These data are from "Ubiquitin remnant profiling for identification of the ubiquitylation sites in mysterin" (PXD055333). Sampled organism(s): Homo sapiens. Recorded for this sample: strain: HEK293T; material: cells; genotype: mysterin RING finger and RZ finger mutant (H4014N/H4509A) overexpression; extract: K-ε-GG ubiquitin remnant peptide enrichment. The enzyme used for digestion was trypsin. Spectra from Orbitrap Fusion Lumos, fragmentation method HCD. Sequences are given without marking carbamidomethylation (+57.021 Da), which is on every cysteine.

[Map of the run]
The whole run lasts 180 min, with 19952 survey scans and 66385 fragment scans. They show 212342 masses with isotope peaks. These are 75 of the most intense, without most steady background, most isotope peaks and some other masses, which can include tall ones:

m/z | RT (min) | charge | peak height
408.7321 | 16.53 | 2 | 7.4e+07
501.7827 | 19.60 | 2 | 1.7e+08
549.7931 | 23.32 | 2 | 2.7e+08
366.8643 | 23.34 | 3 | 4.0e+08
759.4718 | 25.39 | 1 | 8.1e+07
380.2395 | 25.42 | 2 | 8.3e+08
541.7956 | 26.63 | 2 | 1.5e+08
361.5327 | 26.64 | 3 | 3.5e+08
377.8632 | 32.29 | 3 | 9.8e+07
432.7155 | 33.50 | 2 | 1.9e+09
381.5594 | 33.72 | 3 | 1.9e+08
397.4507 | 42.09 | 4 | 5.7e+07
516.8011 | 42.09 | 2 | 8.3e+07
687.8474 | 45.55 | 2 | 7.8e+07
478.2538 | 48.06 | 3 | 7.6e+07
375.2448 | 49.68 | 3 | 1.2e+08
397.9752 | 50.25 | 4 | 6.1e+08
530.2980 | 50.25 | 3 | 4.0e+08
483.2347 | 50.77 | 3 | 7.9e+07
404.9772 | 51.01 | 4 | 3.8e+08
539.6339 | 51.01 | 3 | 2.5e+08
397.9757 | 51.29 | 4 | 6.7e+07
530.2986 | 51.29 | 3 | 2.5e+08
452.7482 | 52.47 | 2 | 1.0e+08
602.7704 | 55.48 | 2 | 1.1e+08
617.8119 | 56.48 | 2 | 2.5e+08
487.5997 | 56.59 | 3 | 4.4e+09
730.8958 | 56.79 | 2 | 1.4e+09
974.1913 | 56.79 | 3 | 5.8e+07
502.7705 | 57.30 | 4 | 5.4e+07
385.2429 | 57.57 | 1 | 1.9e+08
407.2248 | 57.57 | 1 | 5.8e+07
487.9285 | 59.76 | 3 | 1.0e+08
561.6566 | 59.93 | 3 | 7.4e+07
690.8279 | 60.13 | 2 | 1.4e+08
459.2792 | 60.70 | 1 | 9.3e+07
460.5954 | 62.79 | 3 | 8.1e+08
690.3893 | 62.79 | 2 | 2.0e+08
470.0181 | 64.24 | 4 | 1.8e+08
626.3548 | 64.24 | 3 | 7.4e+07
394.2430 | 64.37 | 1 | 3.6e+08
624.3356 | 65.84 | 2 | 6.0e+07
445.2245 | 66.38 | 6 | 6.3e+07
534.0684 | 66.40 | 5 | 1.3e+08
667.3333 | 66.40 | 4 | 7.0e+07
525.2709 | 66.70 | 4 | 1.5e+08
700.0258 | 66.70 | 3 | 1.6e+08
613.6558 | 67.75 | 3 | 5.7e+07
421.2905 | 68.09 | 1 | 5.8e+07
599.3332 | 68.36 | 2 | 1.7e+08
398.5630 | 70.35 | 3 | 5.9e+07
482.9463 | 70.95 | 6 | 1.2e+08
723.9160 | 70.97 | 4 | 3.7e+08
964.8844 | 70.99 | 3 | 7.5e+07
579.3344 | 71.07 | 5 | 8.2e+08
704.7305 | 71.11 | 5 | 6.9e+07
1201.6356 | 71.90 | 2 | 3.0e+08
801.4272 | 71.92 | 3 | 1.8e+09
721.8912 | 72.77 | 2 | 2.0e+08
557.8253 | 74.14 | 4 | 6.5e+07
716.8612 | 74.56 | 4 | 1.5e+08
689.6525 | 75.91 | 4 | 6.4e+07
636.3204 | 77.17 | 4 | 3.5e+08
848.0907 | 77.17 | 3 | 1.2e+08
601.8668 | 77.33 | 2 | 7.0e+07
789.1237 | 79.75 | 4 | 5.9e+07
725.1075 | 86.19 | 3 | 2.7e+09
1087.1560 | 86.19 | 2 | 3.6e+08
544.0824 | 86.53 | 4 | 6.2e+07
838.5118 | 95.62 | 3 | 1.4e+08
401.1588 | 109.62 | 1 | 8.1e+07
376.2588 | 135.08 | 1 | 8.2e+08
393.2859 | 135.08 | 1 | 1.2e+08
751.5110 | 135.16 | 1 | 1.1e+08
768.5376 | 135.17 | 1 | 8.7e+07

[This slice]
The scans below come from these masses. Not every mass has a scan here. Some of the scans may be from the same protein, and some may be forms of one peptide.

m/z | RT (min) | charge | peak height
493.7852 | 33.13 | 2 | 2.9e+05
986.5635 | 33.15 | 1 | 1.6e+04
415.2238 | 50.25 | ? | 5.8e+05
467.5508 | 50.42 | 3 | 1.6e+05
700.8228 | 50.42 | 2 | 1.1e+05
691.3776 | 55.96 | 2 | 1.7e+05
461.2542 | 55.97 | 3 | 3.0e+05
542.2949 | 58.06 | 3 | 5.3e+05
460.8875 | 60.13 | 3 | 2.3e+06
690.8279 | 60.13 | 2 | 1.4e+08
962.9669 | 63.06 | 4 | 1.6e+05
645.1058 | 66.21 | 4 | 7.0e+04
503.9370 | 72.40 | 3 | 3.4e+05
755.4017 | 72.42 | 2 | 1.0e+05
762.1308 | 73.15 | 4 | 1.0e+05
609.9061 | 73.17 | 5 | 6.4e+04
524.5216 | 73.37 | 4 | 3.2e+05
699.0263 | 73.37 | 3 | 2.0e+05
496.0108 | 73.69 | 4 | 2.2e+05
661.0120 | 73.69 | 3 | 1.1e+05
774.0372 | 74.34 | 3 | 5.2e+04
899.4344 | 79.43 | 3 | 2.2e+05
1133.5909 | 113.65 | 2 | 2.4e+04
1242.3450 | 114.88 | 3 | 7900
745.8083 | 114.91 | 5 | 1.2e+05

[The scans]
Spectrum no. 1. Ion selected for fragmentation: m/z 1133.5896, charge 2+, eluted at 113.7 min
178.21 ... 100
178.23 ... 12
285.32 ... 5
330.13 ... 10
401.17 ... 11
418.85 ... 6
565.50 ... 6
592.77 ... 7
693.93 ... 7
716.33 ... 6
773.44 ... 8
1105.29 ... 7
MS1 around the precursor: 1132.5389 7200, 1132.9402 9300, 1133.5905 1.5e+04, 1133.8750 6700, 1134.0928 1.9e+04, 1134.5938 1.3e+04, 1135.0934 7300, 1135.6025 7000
Best candidate: [Acetyl]-TDAAVSFAK[GG]DFLAGGVAAAISK
Est. probability: 55%
From: ADP/ATP translocase 2 (SLC25A5, P05141), if the peptide is right
Ions assigned:
178.21 ... 100 unknown
178.23 ... 12 unknown
285.32 ... 5 unknown
330.13 ... 10 b3
401.17 ... 11 b4
418.85 ... 6 unknown
565.50 ... 6 unknown
592.77 ... 7 unknown
693.93 ... 7 unknown
716.33 ... 6 b7-H2O
773.44 ... 8 y9
1105.29 ... 7 unknown

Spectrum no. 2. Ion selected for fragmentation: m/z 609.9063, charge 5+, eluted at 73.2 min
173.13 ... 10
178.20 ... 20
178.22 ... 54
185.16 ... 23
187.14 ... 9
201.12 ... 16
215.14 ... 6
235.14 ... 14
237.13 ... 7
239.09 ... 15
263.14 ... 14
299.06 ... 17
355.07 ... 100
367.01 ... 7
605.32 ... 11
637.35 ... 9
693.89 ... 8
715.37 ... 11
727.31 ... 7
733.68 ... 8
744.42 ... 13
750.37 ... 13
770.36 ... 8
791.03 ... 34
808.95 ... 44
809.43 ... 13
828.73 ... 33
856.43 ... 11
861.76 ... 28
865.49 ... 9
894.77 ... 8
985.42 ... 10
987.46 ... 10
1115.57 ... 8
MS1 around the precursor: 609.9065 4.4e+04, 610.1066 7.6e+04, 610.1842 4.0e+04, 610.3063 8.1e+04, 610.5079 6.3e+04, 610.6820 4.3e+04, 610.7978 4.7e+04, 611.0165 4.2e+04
Best candidate: VTYVVIGDGRDEEIAAK[GG]QHNMPFWR
Est. probability: 90%
From: Protein phosphatase EYA3 (EYA3, Q99504)
Ions assigned:
173.13 ... 10 a2
178.20 ... 20 unknown
178.22 ... 54 unknown
185.16 ... 23 unknown
187.14 ... 9 unknown
201.12 ... 16 b2
215.14 ... 6 unknown
235.14 ... 14 unknown
237.13 ... 7 unknown
239.09 ... 15 unknown
263.14 ... 14 unknown
299.06 ... 17 unknown
355.07 ... 100 unknown
367.01 ... 7 unknown
605.32 ... 11 y4
637.35 ... 9 unknown
693.89 ... 8 unknown
715.37 ... 11 unknown
727.31 ... 7 unknown
733.68 ... 8 unknown
744.42 ... 13 unknown
750.37 ... 13 y11^2
770.36 ... 8 unknown
791.03 ... 34 y19^3
808.95 ... 44 unknown
809.43 ... 13 unknown
828.73 ... 33 y20^3
856.43 ... 11 unknown
861.76 ... 28 y21^3
865.49 ... 9 unknown
894.77 ... 8 unknown
985.42 ... 10 unknown
987.46 ... 10 y7
1115.57 ... 8 unknown

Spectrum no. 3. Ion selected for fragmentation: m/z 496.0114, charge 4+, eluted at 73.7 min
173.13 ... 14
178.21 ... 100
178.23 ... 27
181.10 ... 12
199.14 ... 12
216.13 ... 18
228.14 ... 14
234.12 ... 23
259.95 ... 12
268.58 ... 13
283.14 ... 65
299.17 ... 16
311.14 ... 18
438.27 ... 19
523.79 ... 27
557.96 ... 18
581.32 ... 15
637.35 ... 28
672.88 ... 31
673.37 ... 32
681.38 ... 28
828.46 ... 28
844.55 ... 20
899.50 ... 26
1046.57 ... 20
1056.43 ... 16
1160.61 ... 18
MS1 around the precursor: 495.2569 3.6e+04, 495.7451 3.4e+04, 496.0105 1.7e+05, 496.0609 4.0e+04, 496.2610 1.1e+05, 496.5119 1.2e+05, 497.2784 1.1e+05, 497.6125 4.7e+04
Best candidate: YFPTQALNFAFKDKYK
Est. probability: 99%
From: ADP/ATP translocase 2 (SLC25A5, P05141) (or a close relative)
Ions assigned:
173.13 ... 14 unknown
178.21 ... 100 unknown
178.23 ... 27 unknown
181.10 ... 12 unknown
199.14 ... 12 unknown
216.13 ... 18 unknown
228.14 ... 14 internal LN
234.12 ... 23 unknown
259.95 ... 12 unknown
268.58 ... 13 unknown
283.14 ... 65 a2
299.17 ... 16 unknown
311.14 ... 18 b2
438.27 ... 19 y3
523.79 ... 27 y8^2
557.96 ... 18 b14^3
581.32 ... 15 unknown
637.35 ... 28 y10^2
672.88 ... 31 y11^2
673.37 ... 32 unknown
681.38 ... 28 y5
828.46 ... 28 y6
844.55 ... 20 unknown
899.50 ... 26 y7
1046.57 ... 20 y8
1056.43 ... 16 unknown
1160.61 ... 18 y9

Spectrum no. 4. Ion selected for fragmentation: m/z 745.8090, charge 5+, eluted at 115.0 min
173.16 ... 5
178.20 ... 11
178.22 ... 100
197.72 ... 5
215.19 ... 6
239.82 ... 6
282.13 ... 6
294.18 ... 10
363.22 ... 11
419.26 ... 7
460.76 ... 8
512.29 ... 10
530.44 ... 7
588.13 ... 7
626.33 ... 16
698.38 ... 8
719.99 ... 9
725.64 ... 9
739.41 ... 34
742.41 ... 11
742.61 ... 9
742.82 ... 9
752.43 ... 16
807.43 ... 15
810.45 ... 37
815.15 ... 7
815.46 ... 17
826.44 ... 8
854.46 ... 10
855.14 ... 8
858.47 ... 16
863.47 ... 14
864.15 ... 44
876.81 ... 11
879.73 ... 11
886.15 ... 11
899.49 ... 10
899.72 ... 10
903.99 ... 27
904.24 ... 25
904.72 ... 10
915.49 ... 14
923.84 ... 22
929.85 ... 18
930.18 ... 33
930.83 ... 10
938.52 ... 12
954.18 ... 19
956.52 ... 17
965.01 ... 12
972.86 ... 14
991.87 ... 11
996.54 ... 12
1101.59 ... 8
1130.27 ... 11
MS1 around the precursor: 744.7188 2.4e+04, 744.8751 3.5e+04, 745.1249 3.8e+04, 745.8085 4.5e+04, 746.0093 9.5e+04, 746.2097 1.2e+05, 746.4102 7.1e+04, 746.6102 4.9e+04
Best candidate: IPKEQGVLSFWRGNLANVIRYFPTQALNFAFK
Est. probability: 90%
From: ADP/ATP translocase 2 (SLC25A5, P05141) (or a close relative)
Ions assigned:
173.16 ... 5 unknown
178.20 ... 11 unknown
178.22 ... 100 unknown
197.72 ... 5 unknown
215.19 ... 6 unknown
239.82 ... 6 unknown
282.13 ... 6 unknown
294.18 ... 10 y2
363.22 ... 11 unknown
419.26 ... 7 unknown
460.76 ... 8 unknown
512.29 ... 10 y4
530.44 ... 7 unknown
588.13 ... 7 unknown
626.33 ... 16 y5
698.38 ... 8 unknown
719.99 ... 9 unknown
725.64 ... 9 unknown
739.41 ... 34 y6
742.41 ... 11 precursor-NH3^5
742.61 ... 9 precursor-NH3^5 13C
742.82 ... 9 precursor-NH3^5 13C2
752.43 ... 16 b7
807.43 ... 15 unknown
810.45 ... 37 y7
815.15 ... 7 unknown
815.46 ... 17 unknown
826.44 ... 8 unknown
854.46 ... 10 b15-H2O^2
855.14 ... 8 unknown
858.47 ... 16 y14^2
863.47 ... 14 b15^2
864.15 ... 44 unknown
876.81 ... 11 unknown
879.73 ... 11 unknown
886.15 ... 11 unknown
899.49 ... 10 y15-NH3^2
899.72 ... 10 unknown
903.99 ... 27 unknown
904.24 ... 25 unknown
904.72 ... 10 unknown
915.49 ... 14 unknown
923.84 ... 22 unknown
929.85 ... 18 b24^3
930.18 ... 33 unknown
930.83 ... 10 unknown
938.52 ... 12 y8
954.18 ... 19 y24^3
956.52 ... 17 y16-NH3^2
965.01 ... 12 y16^2
972.86 ... 14 unknown
991.87 ... 11 y25^3
996.54 ... 12 b18-H2O^2
1101.59 ... 8 unknown
1130.27 ... 11 unknown

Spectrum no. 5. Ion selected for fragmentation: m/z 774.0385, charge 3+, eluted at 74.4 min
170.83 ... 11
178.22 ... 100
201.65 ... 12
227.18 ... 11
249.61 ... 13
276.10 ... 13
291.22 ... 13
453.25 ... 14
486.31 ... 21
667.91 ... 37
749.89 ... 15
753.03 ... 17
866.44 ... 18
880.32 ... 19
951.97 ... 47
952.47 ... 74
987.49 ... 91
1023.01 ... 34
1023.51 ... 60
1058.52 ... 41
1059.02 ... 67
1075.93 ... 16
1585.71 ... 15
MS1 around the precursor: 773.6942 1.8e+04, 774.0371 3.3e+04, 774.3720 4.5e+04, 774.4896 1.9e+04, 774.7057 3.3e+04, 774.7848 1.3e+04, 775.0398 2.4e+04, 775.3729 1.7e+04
Best candidate: GM[Oxidation]AAAGNYAWVNRSSMTFLTR
Est. probability: 90%
From: RNA-splicing ligase RtcB homolog (RTCB, Q9Y3I0)
Ions assigned:
170.83 ... 11 unknown
178.22 ... 100 unknown
201.65 ... 12 unknown
227.18 ... 11 unknown
249.61 ... 13 unknown
276.10 ... 13 b3
291.22 ... 13 unknown
453.25 ... 14 unknown
486.31 ... 21 unknown
667.91 ... 37 unknown
749.89 ... 15 unknown
753.03 ... 17 unknown
866.44 ... 18 y14^2
880.32 ... 19 unknown
951.97 ... 47 y16^2
952.47 ... 74 y16^2 13C
987.49 ... 91 y17^2
1023.01 ... 34 y18^2
1023.51 ... 60 y18^2 13C
1058.52 ... 41 y19^2
1059.02 ... 67 y19^2 13C
1075.93 ... 16 unknown
1585.71 ... 15 unknown

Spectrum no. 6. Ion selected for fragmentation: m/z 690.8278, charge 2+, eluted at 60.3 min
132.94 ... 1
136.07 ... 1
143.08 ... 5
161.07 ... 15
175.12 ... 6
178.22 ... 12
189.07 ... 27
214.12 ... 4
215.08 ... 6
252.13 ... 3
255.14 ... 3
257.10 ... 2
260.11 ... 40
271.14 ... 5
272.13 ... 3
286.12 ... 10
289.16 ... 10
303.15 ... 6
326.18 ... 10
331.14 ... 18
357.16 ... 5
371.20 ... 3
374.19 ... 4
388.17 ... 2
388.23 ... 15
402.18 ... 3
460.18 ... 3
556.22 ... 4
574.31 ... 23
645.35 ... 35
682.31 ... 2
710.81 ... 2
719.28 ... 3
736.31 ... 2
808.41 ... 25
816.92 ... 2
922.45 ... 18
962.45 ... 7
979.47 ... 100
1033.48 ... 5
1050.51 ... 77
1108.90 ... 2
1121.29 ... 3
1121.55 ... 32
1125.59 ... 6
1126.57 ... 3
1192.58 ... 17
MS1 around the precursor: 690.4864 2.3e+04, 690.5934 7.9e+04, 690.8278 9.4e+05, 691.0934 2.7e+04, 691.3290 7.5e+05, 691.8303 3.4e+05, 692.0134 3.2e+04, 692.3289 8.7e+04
Best candidate: GMAAAGNYAWVNR
Est. probability: 99%
From: RNA-splicing ligase RtcB homolog (RTCB, Q9Y3I0)
Ions assigned:
132.94 ... 1 unknown
136.07 ... 1 Y immonium
143.08 ... 5 internal AA
161.07 ... 15 a2
175.12 ... 6 y1
178.22 ... 12 unknown
189.07 ... 27 b2
214.12 ... 4 internal VN
215.08 ... 6 unknown
252.13 ... 3 unknown
255.14 ... 3 unknown
257.10 ... 2 unknown
260.11 ... 40 b3
271.14 ... 5 internal AAAG
272.13 ... 3 y2-NH3
286.12 ... 10 unknown
289.16 ... 10 y2
303.15 ... 6 a4
326.18 ... 10 unknown
331.14 ... 18 b4
357.16 ... 5 unknown
371.20 ... 3 y3-NH3
374.19 ... 4 a5
388.17 ... 2 unknown
388.23 ... 15 y3
402.18 ... 3 b5
460.18 ... 3 unknown
556.22 ... 4 b7-NH3
574.31 ... 23 y4
645.35 ... 35 y5
682.31 ... 2 precursor-NH3^2
710.81 ... 2 unknown
719.28 ... 3 b8-NH3
736.31 ... 2 b8
808.41 ... 25 y6
816.92 ... 2 unknown
922.45 ... 18 y7
962.45 ... 7 y8-NH3
979.47 ... 100 y8
1033.48 ... 5 y9-NH3
1050.51 ... 77 y9
1108.90 ... 2 unknown
1121.29 ... 3 unknown
1121.55 ... 32 y10
1125.59 ... 6 unknown
1126.57 ... 3 unknown
1192.58 ... 17 y11

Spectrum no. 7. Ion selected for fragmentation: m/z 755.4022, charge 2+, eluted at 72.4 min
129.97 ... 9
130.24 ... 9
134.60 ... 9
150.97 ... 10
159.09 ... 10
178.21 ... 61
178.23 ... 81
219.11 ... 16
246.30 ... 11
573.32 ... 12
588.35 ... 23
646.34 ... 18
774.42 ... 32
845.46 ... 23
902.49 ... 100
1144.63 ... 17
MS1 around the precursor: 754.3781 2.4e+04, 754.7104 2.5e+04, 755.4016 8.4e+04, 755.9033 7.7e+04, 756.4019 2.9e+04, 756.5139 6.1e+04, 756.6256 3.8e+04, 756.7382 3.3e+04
Best candidate: AFFK[GG]GAWSNVLR
Est. probability: 99%
From: ADP/ATP translocase 2 (SLC25A5, P05141) (or a close relative)
Ions assigned:
129.97 ... 9 unknown
130.24 ... 9 unknown
134.60 ... 9 unknown
150.97 ... 10 unknown
159.09 ... 10 W immonium
178.21 ... 61 unknown
178.23 ... 81 unknown
219.11 ... 16 b2
246.30 ... 11 unknown
573.32 ... 12 unknown
588.35 ... 23 y5
646.34 ... 18 y10^2
774.42 ... 32 y6
845.46 ... 23 y7
902.49 ... 100 y8
1144.63 ... 17 y9

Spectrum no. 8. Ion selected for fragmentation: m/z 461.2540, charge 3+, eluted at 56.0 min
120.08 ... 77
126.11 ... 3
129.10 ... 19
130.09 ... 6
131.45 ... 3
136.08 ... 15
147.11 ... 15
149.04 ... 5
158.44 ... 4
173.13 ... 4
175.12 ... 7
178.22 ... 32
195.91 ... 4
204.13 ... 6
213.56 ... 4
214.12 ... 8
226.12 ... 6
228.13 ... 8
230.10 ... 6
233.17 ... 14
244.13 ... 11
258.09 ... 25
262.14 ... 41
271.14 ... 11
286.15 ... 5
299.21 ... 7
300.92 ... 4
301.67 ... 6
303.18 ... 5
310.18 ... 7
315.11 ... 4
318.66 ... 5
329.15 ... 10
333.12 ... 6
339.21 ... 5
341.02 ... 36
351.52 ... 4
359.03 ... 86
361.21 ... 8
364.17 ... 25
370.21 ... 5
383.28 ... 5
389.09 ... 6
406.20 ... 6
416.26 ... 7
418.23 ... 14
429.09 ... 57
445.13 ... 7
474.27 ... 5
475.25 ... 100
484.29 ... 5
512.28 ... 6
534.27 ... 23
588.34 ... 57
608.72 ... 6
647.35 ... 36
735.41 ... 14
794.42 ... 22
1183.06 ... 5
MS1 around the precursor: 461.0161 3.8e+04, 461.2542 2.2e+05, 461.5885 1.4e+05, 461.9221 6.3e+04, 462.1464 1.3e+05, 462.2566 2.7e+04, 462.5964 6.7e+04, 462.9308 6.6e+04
Best candidate: YK[GG]QIFLGGVDK
Est. probability: 99%
From: ADP/ATP translocase 2 (SLC25A5, P05141) (or a close relative)
Ions assigned:
120.08 ... 77 F immonium
126.11 ... 3 unknown
129.10 ... 19 y1-H2O
130.09 ... 6 y1-NH3
131.45 ... 3 unknown
136.08 ... 15 Y immonium
147.11 ... 15 y1
149.04 ... 5 unknown
158.44 ... 4 unknown
173.13 ... 4 unknown
175.12 ... 7 unknown
178.22 ... 32 unknown
195.91 ... 4 unknown
204.13 ... 6 unknown
213.56 ... 4 unknown
214.12 ... 8 internal GGV
226.12 ... 6 unknown
228.13 ... 8 internal LGG
230.10 ... 6 unknown
233.17 ... 14 unknown
244.13 ... 11 y2-H2O
258.09 ... 25 unknown
262.14 ... 41 y2
271.14 ... 11 unknown
286.15 ... 5 unknown
299.21 ... 7 unknown
300.92 ... 4 unknown
301.67 ... 6 unknown
303.18 ... 5 unknown
310.18 ... 7 unknown
315.11 ... 4 unknown
318.66 ... 5 unknown
329.15 ... 10 internal GGVD
333.12 ... 6 unknown
339.21 ... 5 unknown
341.02 ... 36 unknown
351.52 ... 4 unknown
359.03 ... 86 unknown
361.21 ... 8 y3
364.17 ... 25 unknown
370.21 ... 5 unknown
383.28 ... 5 unknown
389.09 ... 6 unknown
406.20 ... 6 unknown
416.26 ... 7 unknown
418.23 ... 14 y4
429.09 ... 57 unknown
445.13 ... 7 unknown
474.27 ... 5 unknown
475.25 ... 100 y5
484.29 ... 5 internal K[GG]QI
512.28 ... 6 unknown
534.27 ... 23 b3
588.34 ... 57 y6
608.72 ... 6 unknown
647.35 ... 36 b4
735.41 ... 14 y7
794.42 ... 22 b5
1183.06 ... 5 unknown

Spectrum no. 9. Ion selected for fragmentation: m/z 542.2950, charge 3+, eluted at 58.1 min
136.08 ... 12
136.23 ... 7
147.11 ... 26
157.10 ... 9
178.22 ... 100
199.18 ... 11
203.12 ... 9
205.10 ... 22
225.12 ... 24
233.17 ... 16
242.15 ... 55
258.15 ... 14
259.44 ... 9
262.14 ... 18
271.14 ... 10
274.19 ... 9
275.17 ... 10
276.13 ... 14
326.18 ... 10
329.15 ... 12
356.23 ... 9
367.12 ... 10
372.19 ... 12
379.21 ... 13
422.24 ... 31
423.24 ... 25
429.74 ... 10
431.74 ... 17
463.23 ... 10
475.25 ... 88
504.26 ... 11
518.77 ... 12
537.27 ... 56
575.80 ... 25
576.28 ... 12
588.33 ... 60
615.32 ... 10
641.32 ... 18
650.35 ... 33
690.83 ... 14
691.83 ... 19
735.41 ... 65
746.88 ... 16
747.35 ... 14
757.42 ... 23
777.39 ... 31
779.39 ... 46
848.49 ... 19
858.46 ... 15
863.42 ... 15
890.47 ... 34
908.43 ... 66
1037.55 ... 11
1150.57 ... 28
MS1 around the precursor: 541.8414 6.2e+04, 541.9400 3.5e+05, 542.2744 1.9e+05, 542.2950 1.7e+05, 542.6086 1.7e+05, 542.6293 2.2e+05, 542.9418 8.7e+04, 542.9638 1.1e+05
Against scan 8, the neutral mass is about 243.12 Da heavier. Recurring here: that scan's y1, y2, y5, y6 and y7. Moved by the same mass: that scan's b3 to 777.39 (b5 here), b4 to 890.47 (b6 here), b5 to 1037.55 (b7 here).
Best candidate: DK[GG]YKQIFLGGVDK
Est. probability: 60%
Other contenders: DKYK[GG]QIFLGGVDK [35%]
From: ADP/ATP translocase 2 (SLC25A5, P05141) (or a close relative)
Ions assigned, assuming the first:
136.08 ... 12 Y immonium
136.23 ... 7 unknown
147.11 ... 26 y1
157.10 ... 9 unknown
178.22 ... 100 unknown
199.18 ... 11 unknown
203.12 ... 9 unknown
205.10 ... 22 unknown
225.12 ... 24 unknown
233.17 ... 16 unknown
242.15 ... 55 unknown
258.15 ... 14 unknown
259.44 ... 9 unknown
262.14 ... 18 y2
271.14 ... 10 unknown
274.19 ... 9 unknown
275.17 ... 10 unknown
276.13 ... 14 unknown
326.18 ... 10 unknown
329.15 ... 12 internal GGVD
356.23 ... 9 unknown
367.12 ... 10 unknown
372.19 ... 12 unknown
379.21 ... 13 unknown
422.24 ... 31 unknown
423.24 ... 25 unknown
429.74 ... 10 unknown
431.74 ... 17 unknown
463.23 ... 10 unknown
475.25 ... 88 y5
504.26 ... 11 unknown
518.77 ... 12 unknown
537.27 ... 56 unknown
575.80 ... 25 unknown
576.28 ... 12 unknown
588.33 ... 60 y6
615.32 ... 10 unknown
641.32 ... 18 unknown
650.35 ... 33 unknown
690.83 ... 14 unknown
691.83 ... 19 unknown
735.41 ... 65 y7
746.88 ... 16 unknown
747.35 ... 14 unknown
757.42 ... 23 unknown
777.39 ... 31 b5
779.39 ... 46 unknown
848.49 ... 19 y8
858.46 ... 15 unknown
863.42 ... 15 unknown
890.47 ... 34 b6
908.43 ... 66 unknown
1037.55 ... 11 b7
1150.57 ... 28 unknown

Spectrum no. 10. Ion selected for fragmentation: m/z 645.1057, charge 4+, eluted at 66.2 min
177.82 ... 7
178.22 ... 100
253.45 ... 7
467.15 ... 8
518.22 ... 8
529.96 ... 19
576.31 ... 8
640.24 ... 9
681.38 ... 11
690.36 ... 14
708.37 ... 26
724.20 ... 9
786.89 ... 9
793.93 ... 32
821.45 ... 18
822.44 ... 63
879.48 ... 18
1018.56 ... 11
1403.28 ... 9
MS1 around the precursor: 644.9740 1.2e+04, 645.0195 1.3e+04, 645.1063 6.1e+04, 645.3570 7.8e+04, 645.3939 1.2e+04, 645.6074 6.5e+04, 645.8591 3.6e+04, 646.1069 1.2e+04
Best candidate: HLVGVDSLIGPETQIGEK[GG]SSIKR
Est. probability: 30%
Other contenders: HLVGVDSLIGPETQIGEKSSIK[GG]R [30%]
From: Translation initiation factor eIF2B subunit gamma (EIF2B3, Q9NR50), if the peptide is right
Ions assigned, assuming the first:
177.82 ... 7 unknown
178.22 ... 100 unknown
253.45 ... 7 unknown
467.15 ... 8 unknown
518.22 ... 8 unknown
529.96 ... 19 unknown
576.31 ... 8 unknown
640.24 ... 9 unknown
681.38 ... 11 unknown
690.36 ... 14 b7-H2O
708.37 ... 26 b7
724.20 ... 9 unknown
786.89 ... 9 unknown
793.93 ... 32 y13^2
821.45 ... 18 b8
822.44 ... 63 y14^2
879.48 ... 18 unknown
1018.56 ... 11 y8
1403.28 ... 9 unknown

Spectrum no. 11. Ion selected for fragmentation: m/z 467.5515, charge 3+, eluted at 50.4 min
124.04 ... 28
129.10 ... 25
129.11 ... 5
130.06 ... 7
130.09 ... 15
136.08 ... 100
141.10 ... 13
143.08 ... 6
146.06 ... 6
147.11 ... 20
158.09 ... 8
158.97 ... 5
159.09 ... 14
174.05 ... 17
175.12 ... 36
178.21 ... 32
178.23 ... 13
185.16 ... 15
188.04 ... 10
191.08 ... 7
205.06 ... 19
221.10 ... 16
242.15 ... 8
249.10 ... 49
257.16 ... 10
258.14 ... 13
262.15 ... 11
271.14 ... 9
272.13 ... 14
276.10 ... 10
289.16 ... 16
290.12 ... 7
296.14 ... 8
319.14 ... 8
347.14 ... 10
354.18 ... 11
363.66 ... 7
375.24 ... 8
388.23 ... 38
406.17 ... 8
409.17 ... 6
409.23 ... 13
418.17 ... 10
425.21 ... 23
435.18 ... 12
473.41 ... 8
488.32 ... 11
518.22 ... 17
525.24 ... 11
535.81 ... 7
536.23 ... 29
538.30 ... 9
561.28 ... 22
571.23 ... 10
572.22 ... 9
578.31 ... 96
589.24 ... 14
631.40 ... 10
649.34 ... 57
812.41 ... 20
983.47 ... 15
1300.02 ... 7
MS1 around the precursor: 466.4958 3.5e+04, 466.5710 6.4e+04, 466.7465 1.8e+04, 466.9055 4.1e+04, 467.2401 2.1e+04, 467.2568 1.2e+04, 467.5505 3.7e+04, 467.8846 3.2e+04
Against scan 6, the neutral mass is about 19.99 Da heavier. Shared peaks include scan 6's y1, y2 and y3.
Best candidate: GM[Oxidation]AAAGNYAW[Trp->Kynurenin]VNR
Est. probability: 90%
From: RNA-splicing ligase RtcB homolog (RTCB, Q9Y3I0)
Ions assigned:
124.04 ... 28 unknown
129.10 ... 25 unknown
129.11 ... 5 unknown
130.06 ... 7 unknown
130.09 ... 15 unknown
136.08 ... 100 Y immonium
141.10 ... 13 unknown
143.08 ... 6 internal AA
146.06 ... 6 unknown
147.11 ... 20 unknown
158.09 ... 8 y1-NH3
158.97 ... 5 unknown
159.09 ... 14 W immonium
174.05 ... 17 unknown
175.12 ... 36 y1
178.21 ... 32 unknown
178.23 ... 13 unknown
185.16 ... 15 unknown
188.04 ... 10 unknown
191.08 ... 7 unknown
205.06 ... 19 b2
221.10 ... 16 unknown
242.15 ... 8 unknown
249.10 ... 49 unknown
257.16 ... 10 unknown
258.14 ... 13 unknown
262.15 ... 11 unknown
271.14 ... 9 internal AAAG
272.13 ... 14 y2-NH3
276.10 ... 10 b3
289.16 ... 16 y2
290.12 ... 7 internal M[Oxidation]AA
296.14 ... 8 unknown
319.14 ... 8 unknown
347.14 ... 10 b4
354.18 ... 11 b5-CH4SO
363.66 ... 7 unknown
375.24 ... 8 unknown
388.23 ... 38 y3
406.17 ... 8 internal AGNY
409.17 ... 6 unknown
409.23 ... 13 unknown
418.17 ... 10 b5
425.21 ... 23 unknown
435.18 ... 12 unknown
473.41 ... 8 unknown
488.32 ... 11 unknown
518.22 ... 17 unknown
525.24 ... 11 b7-CH4SO
535.81 ... 7 unknown
536.23 ... 29 unknown
538.30 ... 9 unknown
561.28 ... 22 y4-NH3
571.23 ... 10 b7-H2O
572.22 ... 9 b7-NH3
578.31 ... 96 y4
589.24 ... 14 b7
631.40 ... 10 unknown
649.34 ... 57 y5
812.41 ... 20 y6
983.47 ... 15 y8
1300.02 ... 7 unknown

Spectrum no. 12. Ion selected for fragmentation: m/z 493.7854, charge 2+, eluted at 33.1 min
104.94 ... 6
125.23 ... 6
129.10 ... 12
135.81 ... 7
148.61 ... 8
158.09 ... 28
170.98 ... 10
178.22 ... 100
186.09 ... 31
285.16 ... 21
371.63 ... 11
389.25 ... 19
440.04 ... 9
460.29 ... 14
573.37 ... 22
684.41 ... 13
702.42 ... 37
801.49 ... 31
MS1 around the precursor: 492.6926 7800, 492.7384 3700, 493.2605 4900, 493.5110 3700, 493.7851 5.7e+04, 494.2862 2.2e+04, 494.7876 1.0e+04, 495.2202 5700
Best candidate: NAVELAK[GG]K
Est. probability: 95%
From: Importin-8 (IPO8, O15397)
Ions assigned:
104.94 ... 6 unknown
125.23 ... 6 unknown
129.10 ... 12 y1-H2O
135.81 ... 7 unknown
148.61 ... 8 unknown
158.09 ... 28 a2
170.98 ... 10 unknown
178.22 ... 100 unknown
186.09 ... 31 b2
285.16 ... 21 b3
371.63 ... 11 unknown
389.25 ... 19 y2
440.04 ... 9 unknown
460.29 ... 14 y3
573.37 ... 22 y4
684.41 ... 13 y5-H2O
702.42 ... 37 y5
801.49 ... 31 y6

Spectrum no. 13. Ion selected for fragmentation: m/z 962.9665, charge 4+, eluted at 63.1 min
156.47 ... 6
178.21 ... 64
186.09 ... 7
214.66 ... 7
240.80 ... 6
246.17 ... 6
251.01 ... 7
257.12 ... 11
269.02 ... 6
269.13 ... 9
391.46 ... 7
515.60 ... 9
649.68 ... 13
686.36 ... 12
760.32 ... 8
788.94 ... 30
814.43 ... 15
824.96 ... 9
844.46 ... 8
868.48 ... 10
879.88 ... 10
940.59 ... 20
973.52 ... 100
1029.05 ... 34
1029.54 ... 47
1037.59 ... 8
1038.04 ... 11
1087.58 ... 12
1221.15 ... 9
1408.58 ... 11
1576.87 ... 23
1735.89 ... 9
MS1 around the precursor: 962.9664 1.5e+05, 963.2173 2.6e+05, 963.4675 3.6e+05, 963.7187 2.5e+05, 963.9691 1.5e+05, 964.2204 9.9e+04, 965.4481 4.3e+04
Best candidate: NAAFGQSGGAGSDSNSPGNVQPNSAPSVESHPVLEK[GG]LK
Est. probability: 55%
From: YTH domain-containing family protein 1 (YTHDF1, Q9BYJ9), if the peptide is right
Ions assigned:
156.47 ... 6 unknown
178.21 ... 64 unknown
186.09 ... 7 b2
214.66 ... 7 unknown
240.80 ... 6 unknown
246.17 ... 6 unknown
251.01 ... 7 unknown
257.12 ... 11 b3
269.02 ... 6 unknown
269.13 ... 9 internal PGN
391.46 ... 7 unknown
515.60 ... 9 unknown
649.68 ... 13 unknown
686.36 ... 12 unknown
760.32 ... 8 unknown
788.94 ... 30 y13^2
814.43 ... 15 y22^3
824.96 ... 9 unknown
844.46 ... 8 unknown
868.48 ... 10 unknown
879.88 ... 10 unknown
940.59 ... 20 y7
973.52 ... 100 y17^2
1029.05 ... 34 y18-NH3^2
1029.54 ... 47 unknown
1037.59 ... 8 unknown
1038.04 ... 11 unknown
1087.58 ... 12 unknown
1221.15 ... 9 y22^2
1408.58 ... 11 b16
1576.87 ... 23 y13
1735.89 ... 9 unknown

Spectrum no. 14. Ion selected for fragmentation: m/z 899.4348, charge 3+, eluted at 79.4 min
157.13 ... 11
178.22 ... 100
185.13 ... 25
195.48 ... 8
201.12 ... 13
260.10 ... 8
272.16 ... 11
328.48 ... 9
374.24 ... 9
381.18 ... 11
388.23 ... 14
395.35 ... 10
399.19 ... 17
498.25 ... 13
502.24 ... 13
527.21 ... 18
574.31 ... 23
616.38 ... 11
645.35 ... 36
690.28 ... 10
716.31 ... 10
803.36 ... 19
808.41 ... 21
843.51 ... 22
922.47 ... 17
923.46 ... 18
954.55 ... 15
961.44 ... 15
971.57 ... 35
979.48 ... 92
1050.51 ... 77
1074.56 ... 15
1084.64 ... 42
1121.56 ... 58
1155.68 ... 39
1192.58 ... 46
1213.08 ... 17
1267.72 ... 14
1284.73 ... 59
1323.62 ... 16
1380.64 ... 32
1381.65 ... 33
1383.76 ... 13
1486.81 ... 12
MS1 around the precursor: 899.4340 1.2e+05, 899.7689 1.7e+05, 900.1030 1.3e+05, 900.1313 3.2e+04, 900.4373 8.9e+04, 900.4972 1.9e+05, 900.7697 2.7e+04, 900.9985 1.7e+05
Relative to scan 6, this peptide measures about 1315.64 Da heavier. Shared peaks include scan 6's y4, y5, y6, y7, y8, y9, y10 and y11.
Best candidate: IASPEGQDYLK[GG]GMAAAGNYAWVNR
Est. probability: 99%
From: RNA-splicing ligase RtcB homolog (RTCB, Q9Y3I0)
Ions assigned:
157.13 ... 11 a2
178.22 ... 100 unknown
185.13 ... 25 b2
195.48 ... 8 unknown
201.12 ... 13 unknown
260.10 ... 8 internal GMA
272.16 ... 11 b3
328.48 ... 9 unknown
374.24 ... 9 unknown
381.18 ... 11 unknown
388.23 ... 14 y3
395.35 ... 10 unknown
399.19 ... 17 unknown
498.25 ... 13 b5
502.24 ... 13 internal K[GG]GMA
527.21 ... 18 internal PEGQD
574.31 ... 23 y4
616.38 ... 11 unknown
645.35 ... 36 y5
690.28 ... 10 unknown
716.31 ... 10 unknown
803.36 ... 19 unknown
808.41 ... 21 y6
843.51 ... 22 unknown
922.47 ... 17 y7
923.46 ... 18 unknown
954.55 ... 15 unknown
961.44 ... 15 b9
971.57 ... 35 unknown
979.48 ... 92 y8
1050.51 ... 77 y9
1074.56 ... 15 unknown
1084.64 ... 42 unknown
1121.56 ... 58 y10
1155.68 ... 39 unknown
1192.58 ... 46 y11
1213.08 ... 17 y21^2
1267.72 ... 14 unknown
1284.73 ... 59 unknown
1323.62 ... 16 y12
1380.64 ... 32 y13
1381.65 ... 33 unknown
1383.76 ... 13 unknown
1486.81 ... 12 unknown

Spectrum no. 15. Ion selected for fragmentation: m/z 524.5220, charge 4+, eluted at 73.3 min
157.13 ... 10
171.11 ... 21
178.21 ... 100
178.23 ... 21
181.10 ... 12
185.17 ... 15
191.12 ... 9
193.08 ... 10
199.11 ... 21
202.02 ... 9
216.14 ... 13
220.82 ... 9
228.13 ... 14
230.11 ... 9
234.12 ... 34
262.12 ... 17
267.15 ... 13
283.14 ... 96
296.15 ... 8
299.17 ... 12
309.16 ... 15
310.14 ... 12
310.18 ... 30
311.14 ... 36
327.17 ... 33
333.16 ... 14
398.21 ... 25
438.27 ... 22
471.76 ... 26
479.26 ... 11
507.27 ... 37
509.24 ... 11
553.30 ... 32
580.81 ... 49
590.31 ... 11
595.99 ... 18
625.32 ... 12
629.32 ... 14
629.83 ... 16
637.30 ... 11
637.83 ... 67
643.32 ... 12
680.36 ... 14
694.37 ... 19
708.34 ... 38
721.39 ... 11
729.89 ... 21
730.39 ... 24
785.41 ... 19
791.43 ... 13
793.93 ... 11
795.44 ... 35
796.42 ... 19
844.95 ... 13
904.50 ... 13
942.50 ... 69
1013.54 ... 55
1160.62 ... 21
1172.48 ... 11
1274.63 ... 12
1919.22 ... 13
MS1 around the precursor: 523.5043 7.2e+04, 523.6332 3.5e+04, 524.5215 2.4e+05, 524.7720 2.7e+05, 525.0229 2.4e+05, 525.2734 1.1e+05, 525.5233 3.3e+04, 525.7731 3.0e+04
Against scan 3, this peptide measures about 114.04 Da heavier. The peaks in common include that scan's b2 and y3. Shifted by that mass, divided by the ion's charge: scan 3's y5 to 795.44, y6 to 942.50, y7 to 1013.54, y8 to 1160.62, y8^2 to 580.81.
Best candidate: YFPTQALNFAFK[GG]DKYK
Est. probability: 99%
From: ADP/ATP translocase 2 (SLC25A5, P05141) (or a close relative)
Ions assigned:
157.13 ... 10 unknown
171.11 ... 21 internal PT-CO
178.21 ... 100 unknown
178.23 ... 21 unknown
181.10 ... 12 internal PT-H2O
185.17 ... 15 unknown
191.12 ... 9 unknown
193.08 ... 10 unknown
199.11 ... 21 internal PT
202.02 ... 9 unknown
216.14 ... 13 unknown
220.82 ... 9 unknown
228.13 ... 14 internal LN
230.11 ... 9 internal TQ
234.12 ... 34 internal NF-CO
262.12 ... 17 internal NF
267.15 ... 13 unknown
283.14 ... 96 a2
296.15 ... 8 unknown
299.17 ... 12 internal ALN
309.16 ... 15 internal PTQ-H2O
310.14 ... 12 unknown
310.18 ... 30 y2
311.14 ... 36 b2
327.17 ... 33 internal PTQ
333.16 ... 14 internal NFA
398.21 ... 25 internal PTQA
438.27 ... 22 y3
471.76 ... 26 y6^2
479.26 ... 11 unknown
507.27 ... 37 y7^2
509.24 ... 11 b4
553.30 ... 32 y4
580.81 ... 49 y8^2
590.31 ... 11 unknown
595.99 ... 18 unknown
625.32 ... 12 unknown
629.32 ... 14 y9-NH3^2
629.83 ... 16 unknown
637.30 ... 11 b5
637.83 ... 67 y9^2
643.32 ... 12 unknown
680.36 ... 14 unknown
694.37 ... 19 y10^2
708.34 ... 38 b6
721.39 ... 11 y11-NH3^2
729.89 ... 21 y11^2
730.39 ... 24 y11^2 13C
785.41 ... 19 y12-NH3^2
791.43 ... 13 unknown
793.93 ... 11 y12^2
795.44 ... 35 y5
796.42 ... 19 unknown
844.95 ... 13 unknown
904.50 ... 13 unknown
942.50 ... 69 y6
1013.54 ... 55 y7
1160.62 ... 21 y8
1172.48 ... 11 unknown
1274.63 ... 12 y9
1919.22 ... 13 unknown

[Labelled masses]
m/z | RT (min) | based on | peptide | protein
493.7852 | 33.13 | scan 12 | NAVELAK[GG]K | IPO8
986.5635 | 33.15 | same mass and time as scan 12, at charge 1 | NAVELAK[GG]K | IPO8
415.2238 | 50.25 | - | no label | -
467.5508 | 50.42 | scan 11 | GM[Oxidation]AAAGNYAW[Trp->Kynurenin]VNR | RTCB
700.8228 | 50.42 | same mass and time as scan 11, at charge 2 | GM[Oxidation]AAAGNYAW[Trp->Kynurenin]VNR | RTCB
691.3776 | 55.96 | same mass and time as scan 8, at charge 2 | YK[GG]QIFLGGVDK | SLC25A5 (or a close relative)
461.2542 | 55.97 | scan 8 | YK[GG]QIFLGGVDK | SLC25A5 (or a close relative)
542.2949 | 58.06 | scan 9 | DK[GG]YKQIFLGGVDK (site uncertain) | SLC25A5 (or a close relative)
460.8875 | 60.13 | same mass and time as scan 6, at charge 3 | GMAAAGNYAWVNR | RTCB
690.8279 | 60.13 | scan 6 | GMAAAGNYAWVNR | RTCB
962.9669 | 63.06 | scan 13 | NAAFGQSGGAGSDSNSPGNVQPNSAPSVESHPVLEK[GG]LK (uncertain) | YTHDF1, if the peptide is right
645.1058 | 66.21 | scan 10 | HLVGVDSLIGPETQIGEK[GG]SSIKR (only a guess) | EIF2B3, if the peptide is right
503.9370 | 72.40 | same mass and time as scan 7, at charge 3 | AFFK[GG]GAWSNVLR | SLC25A5 (or a close relative)
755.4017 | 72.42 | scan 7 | AFFK[GG]GAWSNVLR | SLC25A5 (or a close relative)
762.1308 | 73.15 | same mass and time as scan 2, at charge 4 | VTYVVIGDGRDEEIAAK[GG]QHNMPFWR | EYA3
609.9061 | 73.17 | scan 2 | VTYVVIGDGRDEEIAAK[GG]QHNMPFWR | EYA3
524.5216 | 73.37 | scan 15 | YFPTQALNFAFK[GG]DKYK | SLC25A5 (or a close relative)
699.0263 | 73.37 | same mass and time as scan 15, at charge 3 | YFPTQALNFAFK[GG]DKYK | SLC25A5 (or a close relative)
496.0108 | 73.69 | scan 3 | YFPTQALNFAFKDKYK | SLC25A5 (or a close relative)
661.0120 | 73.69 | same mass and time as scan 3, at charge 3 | YFPTQALNFAFKDKYK | SLC25A5 (or a close relative)
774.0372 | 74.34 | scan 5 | GM[Oxidation]AAAGNYAWVNRSSMTFLTR | RTCB
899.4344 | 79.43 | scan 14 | IASPEGQDYLK[GG]GMAAAGNYAWVNR | RTCB
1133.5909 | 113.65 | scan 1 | [Acetyl]-TDAAVSFAK[GG]DFLAGGVAAAISK (uncertain) | SLC25A5, if the peptide is right
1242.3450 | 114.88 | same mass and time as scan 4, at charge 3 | IPKEQGVLSFWRGNLANVIRYFPTQALNFAFK | SLC25A5 (or a close relative)
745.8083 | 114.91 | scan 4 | IPKEQGVLSFWRGNLANVIRYFPTQALNFAFK | SLC25A5 (or a close relative)

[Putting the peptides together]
- Scans 3, 4, 7, 8, 9 and 15: 5 peptides of ADP/ATP translocase 2 (SLC25A5, P05141). These scans cover residues 61-105 and 269-280 of its 298 residues. Each could also come from a close relative. Scan 1 may belong here too.
- Scans 5, 6, 11 and 14: 3 peptides of RNA-splicing ligase RtcB homolog (RTCB, Q9Y3I0). These scans cover residues 298-329 of its 505 residues.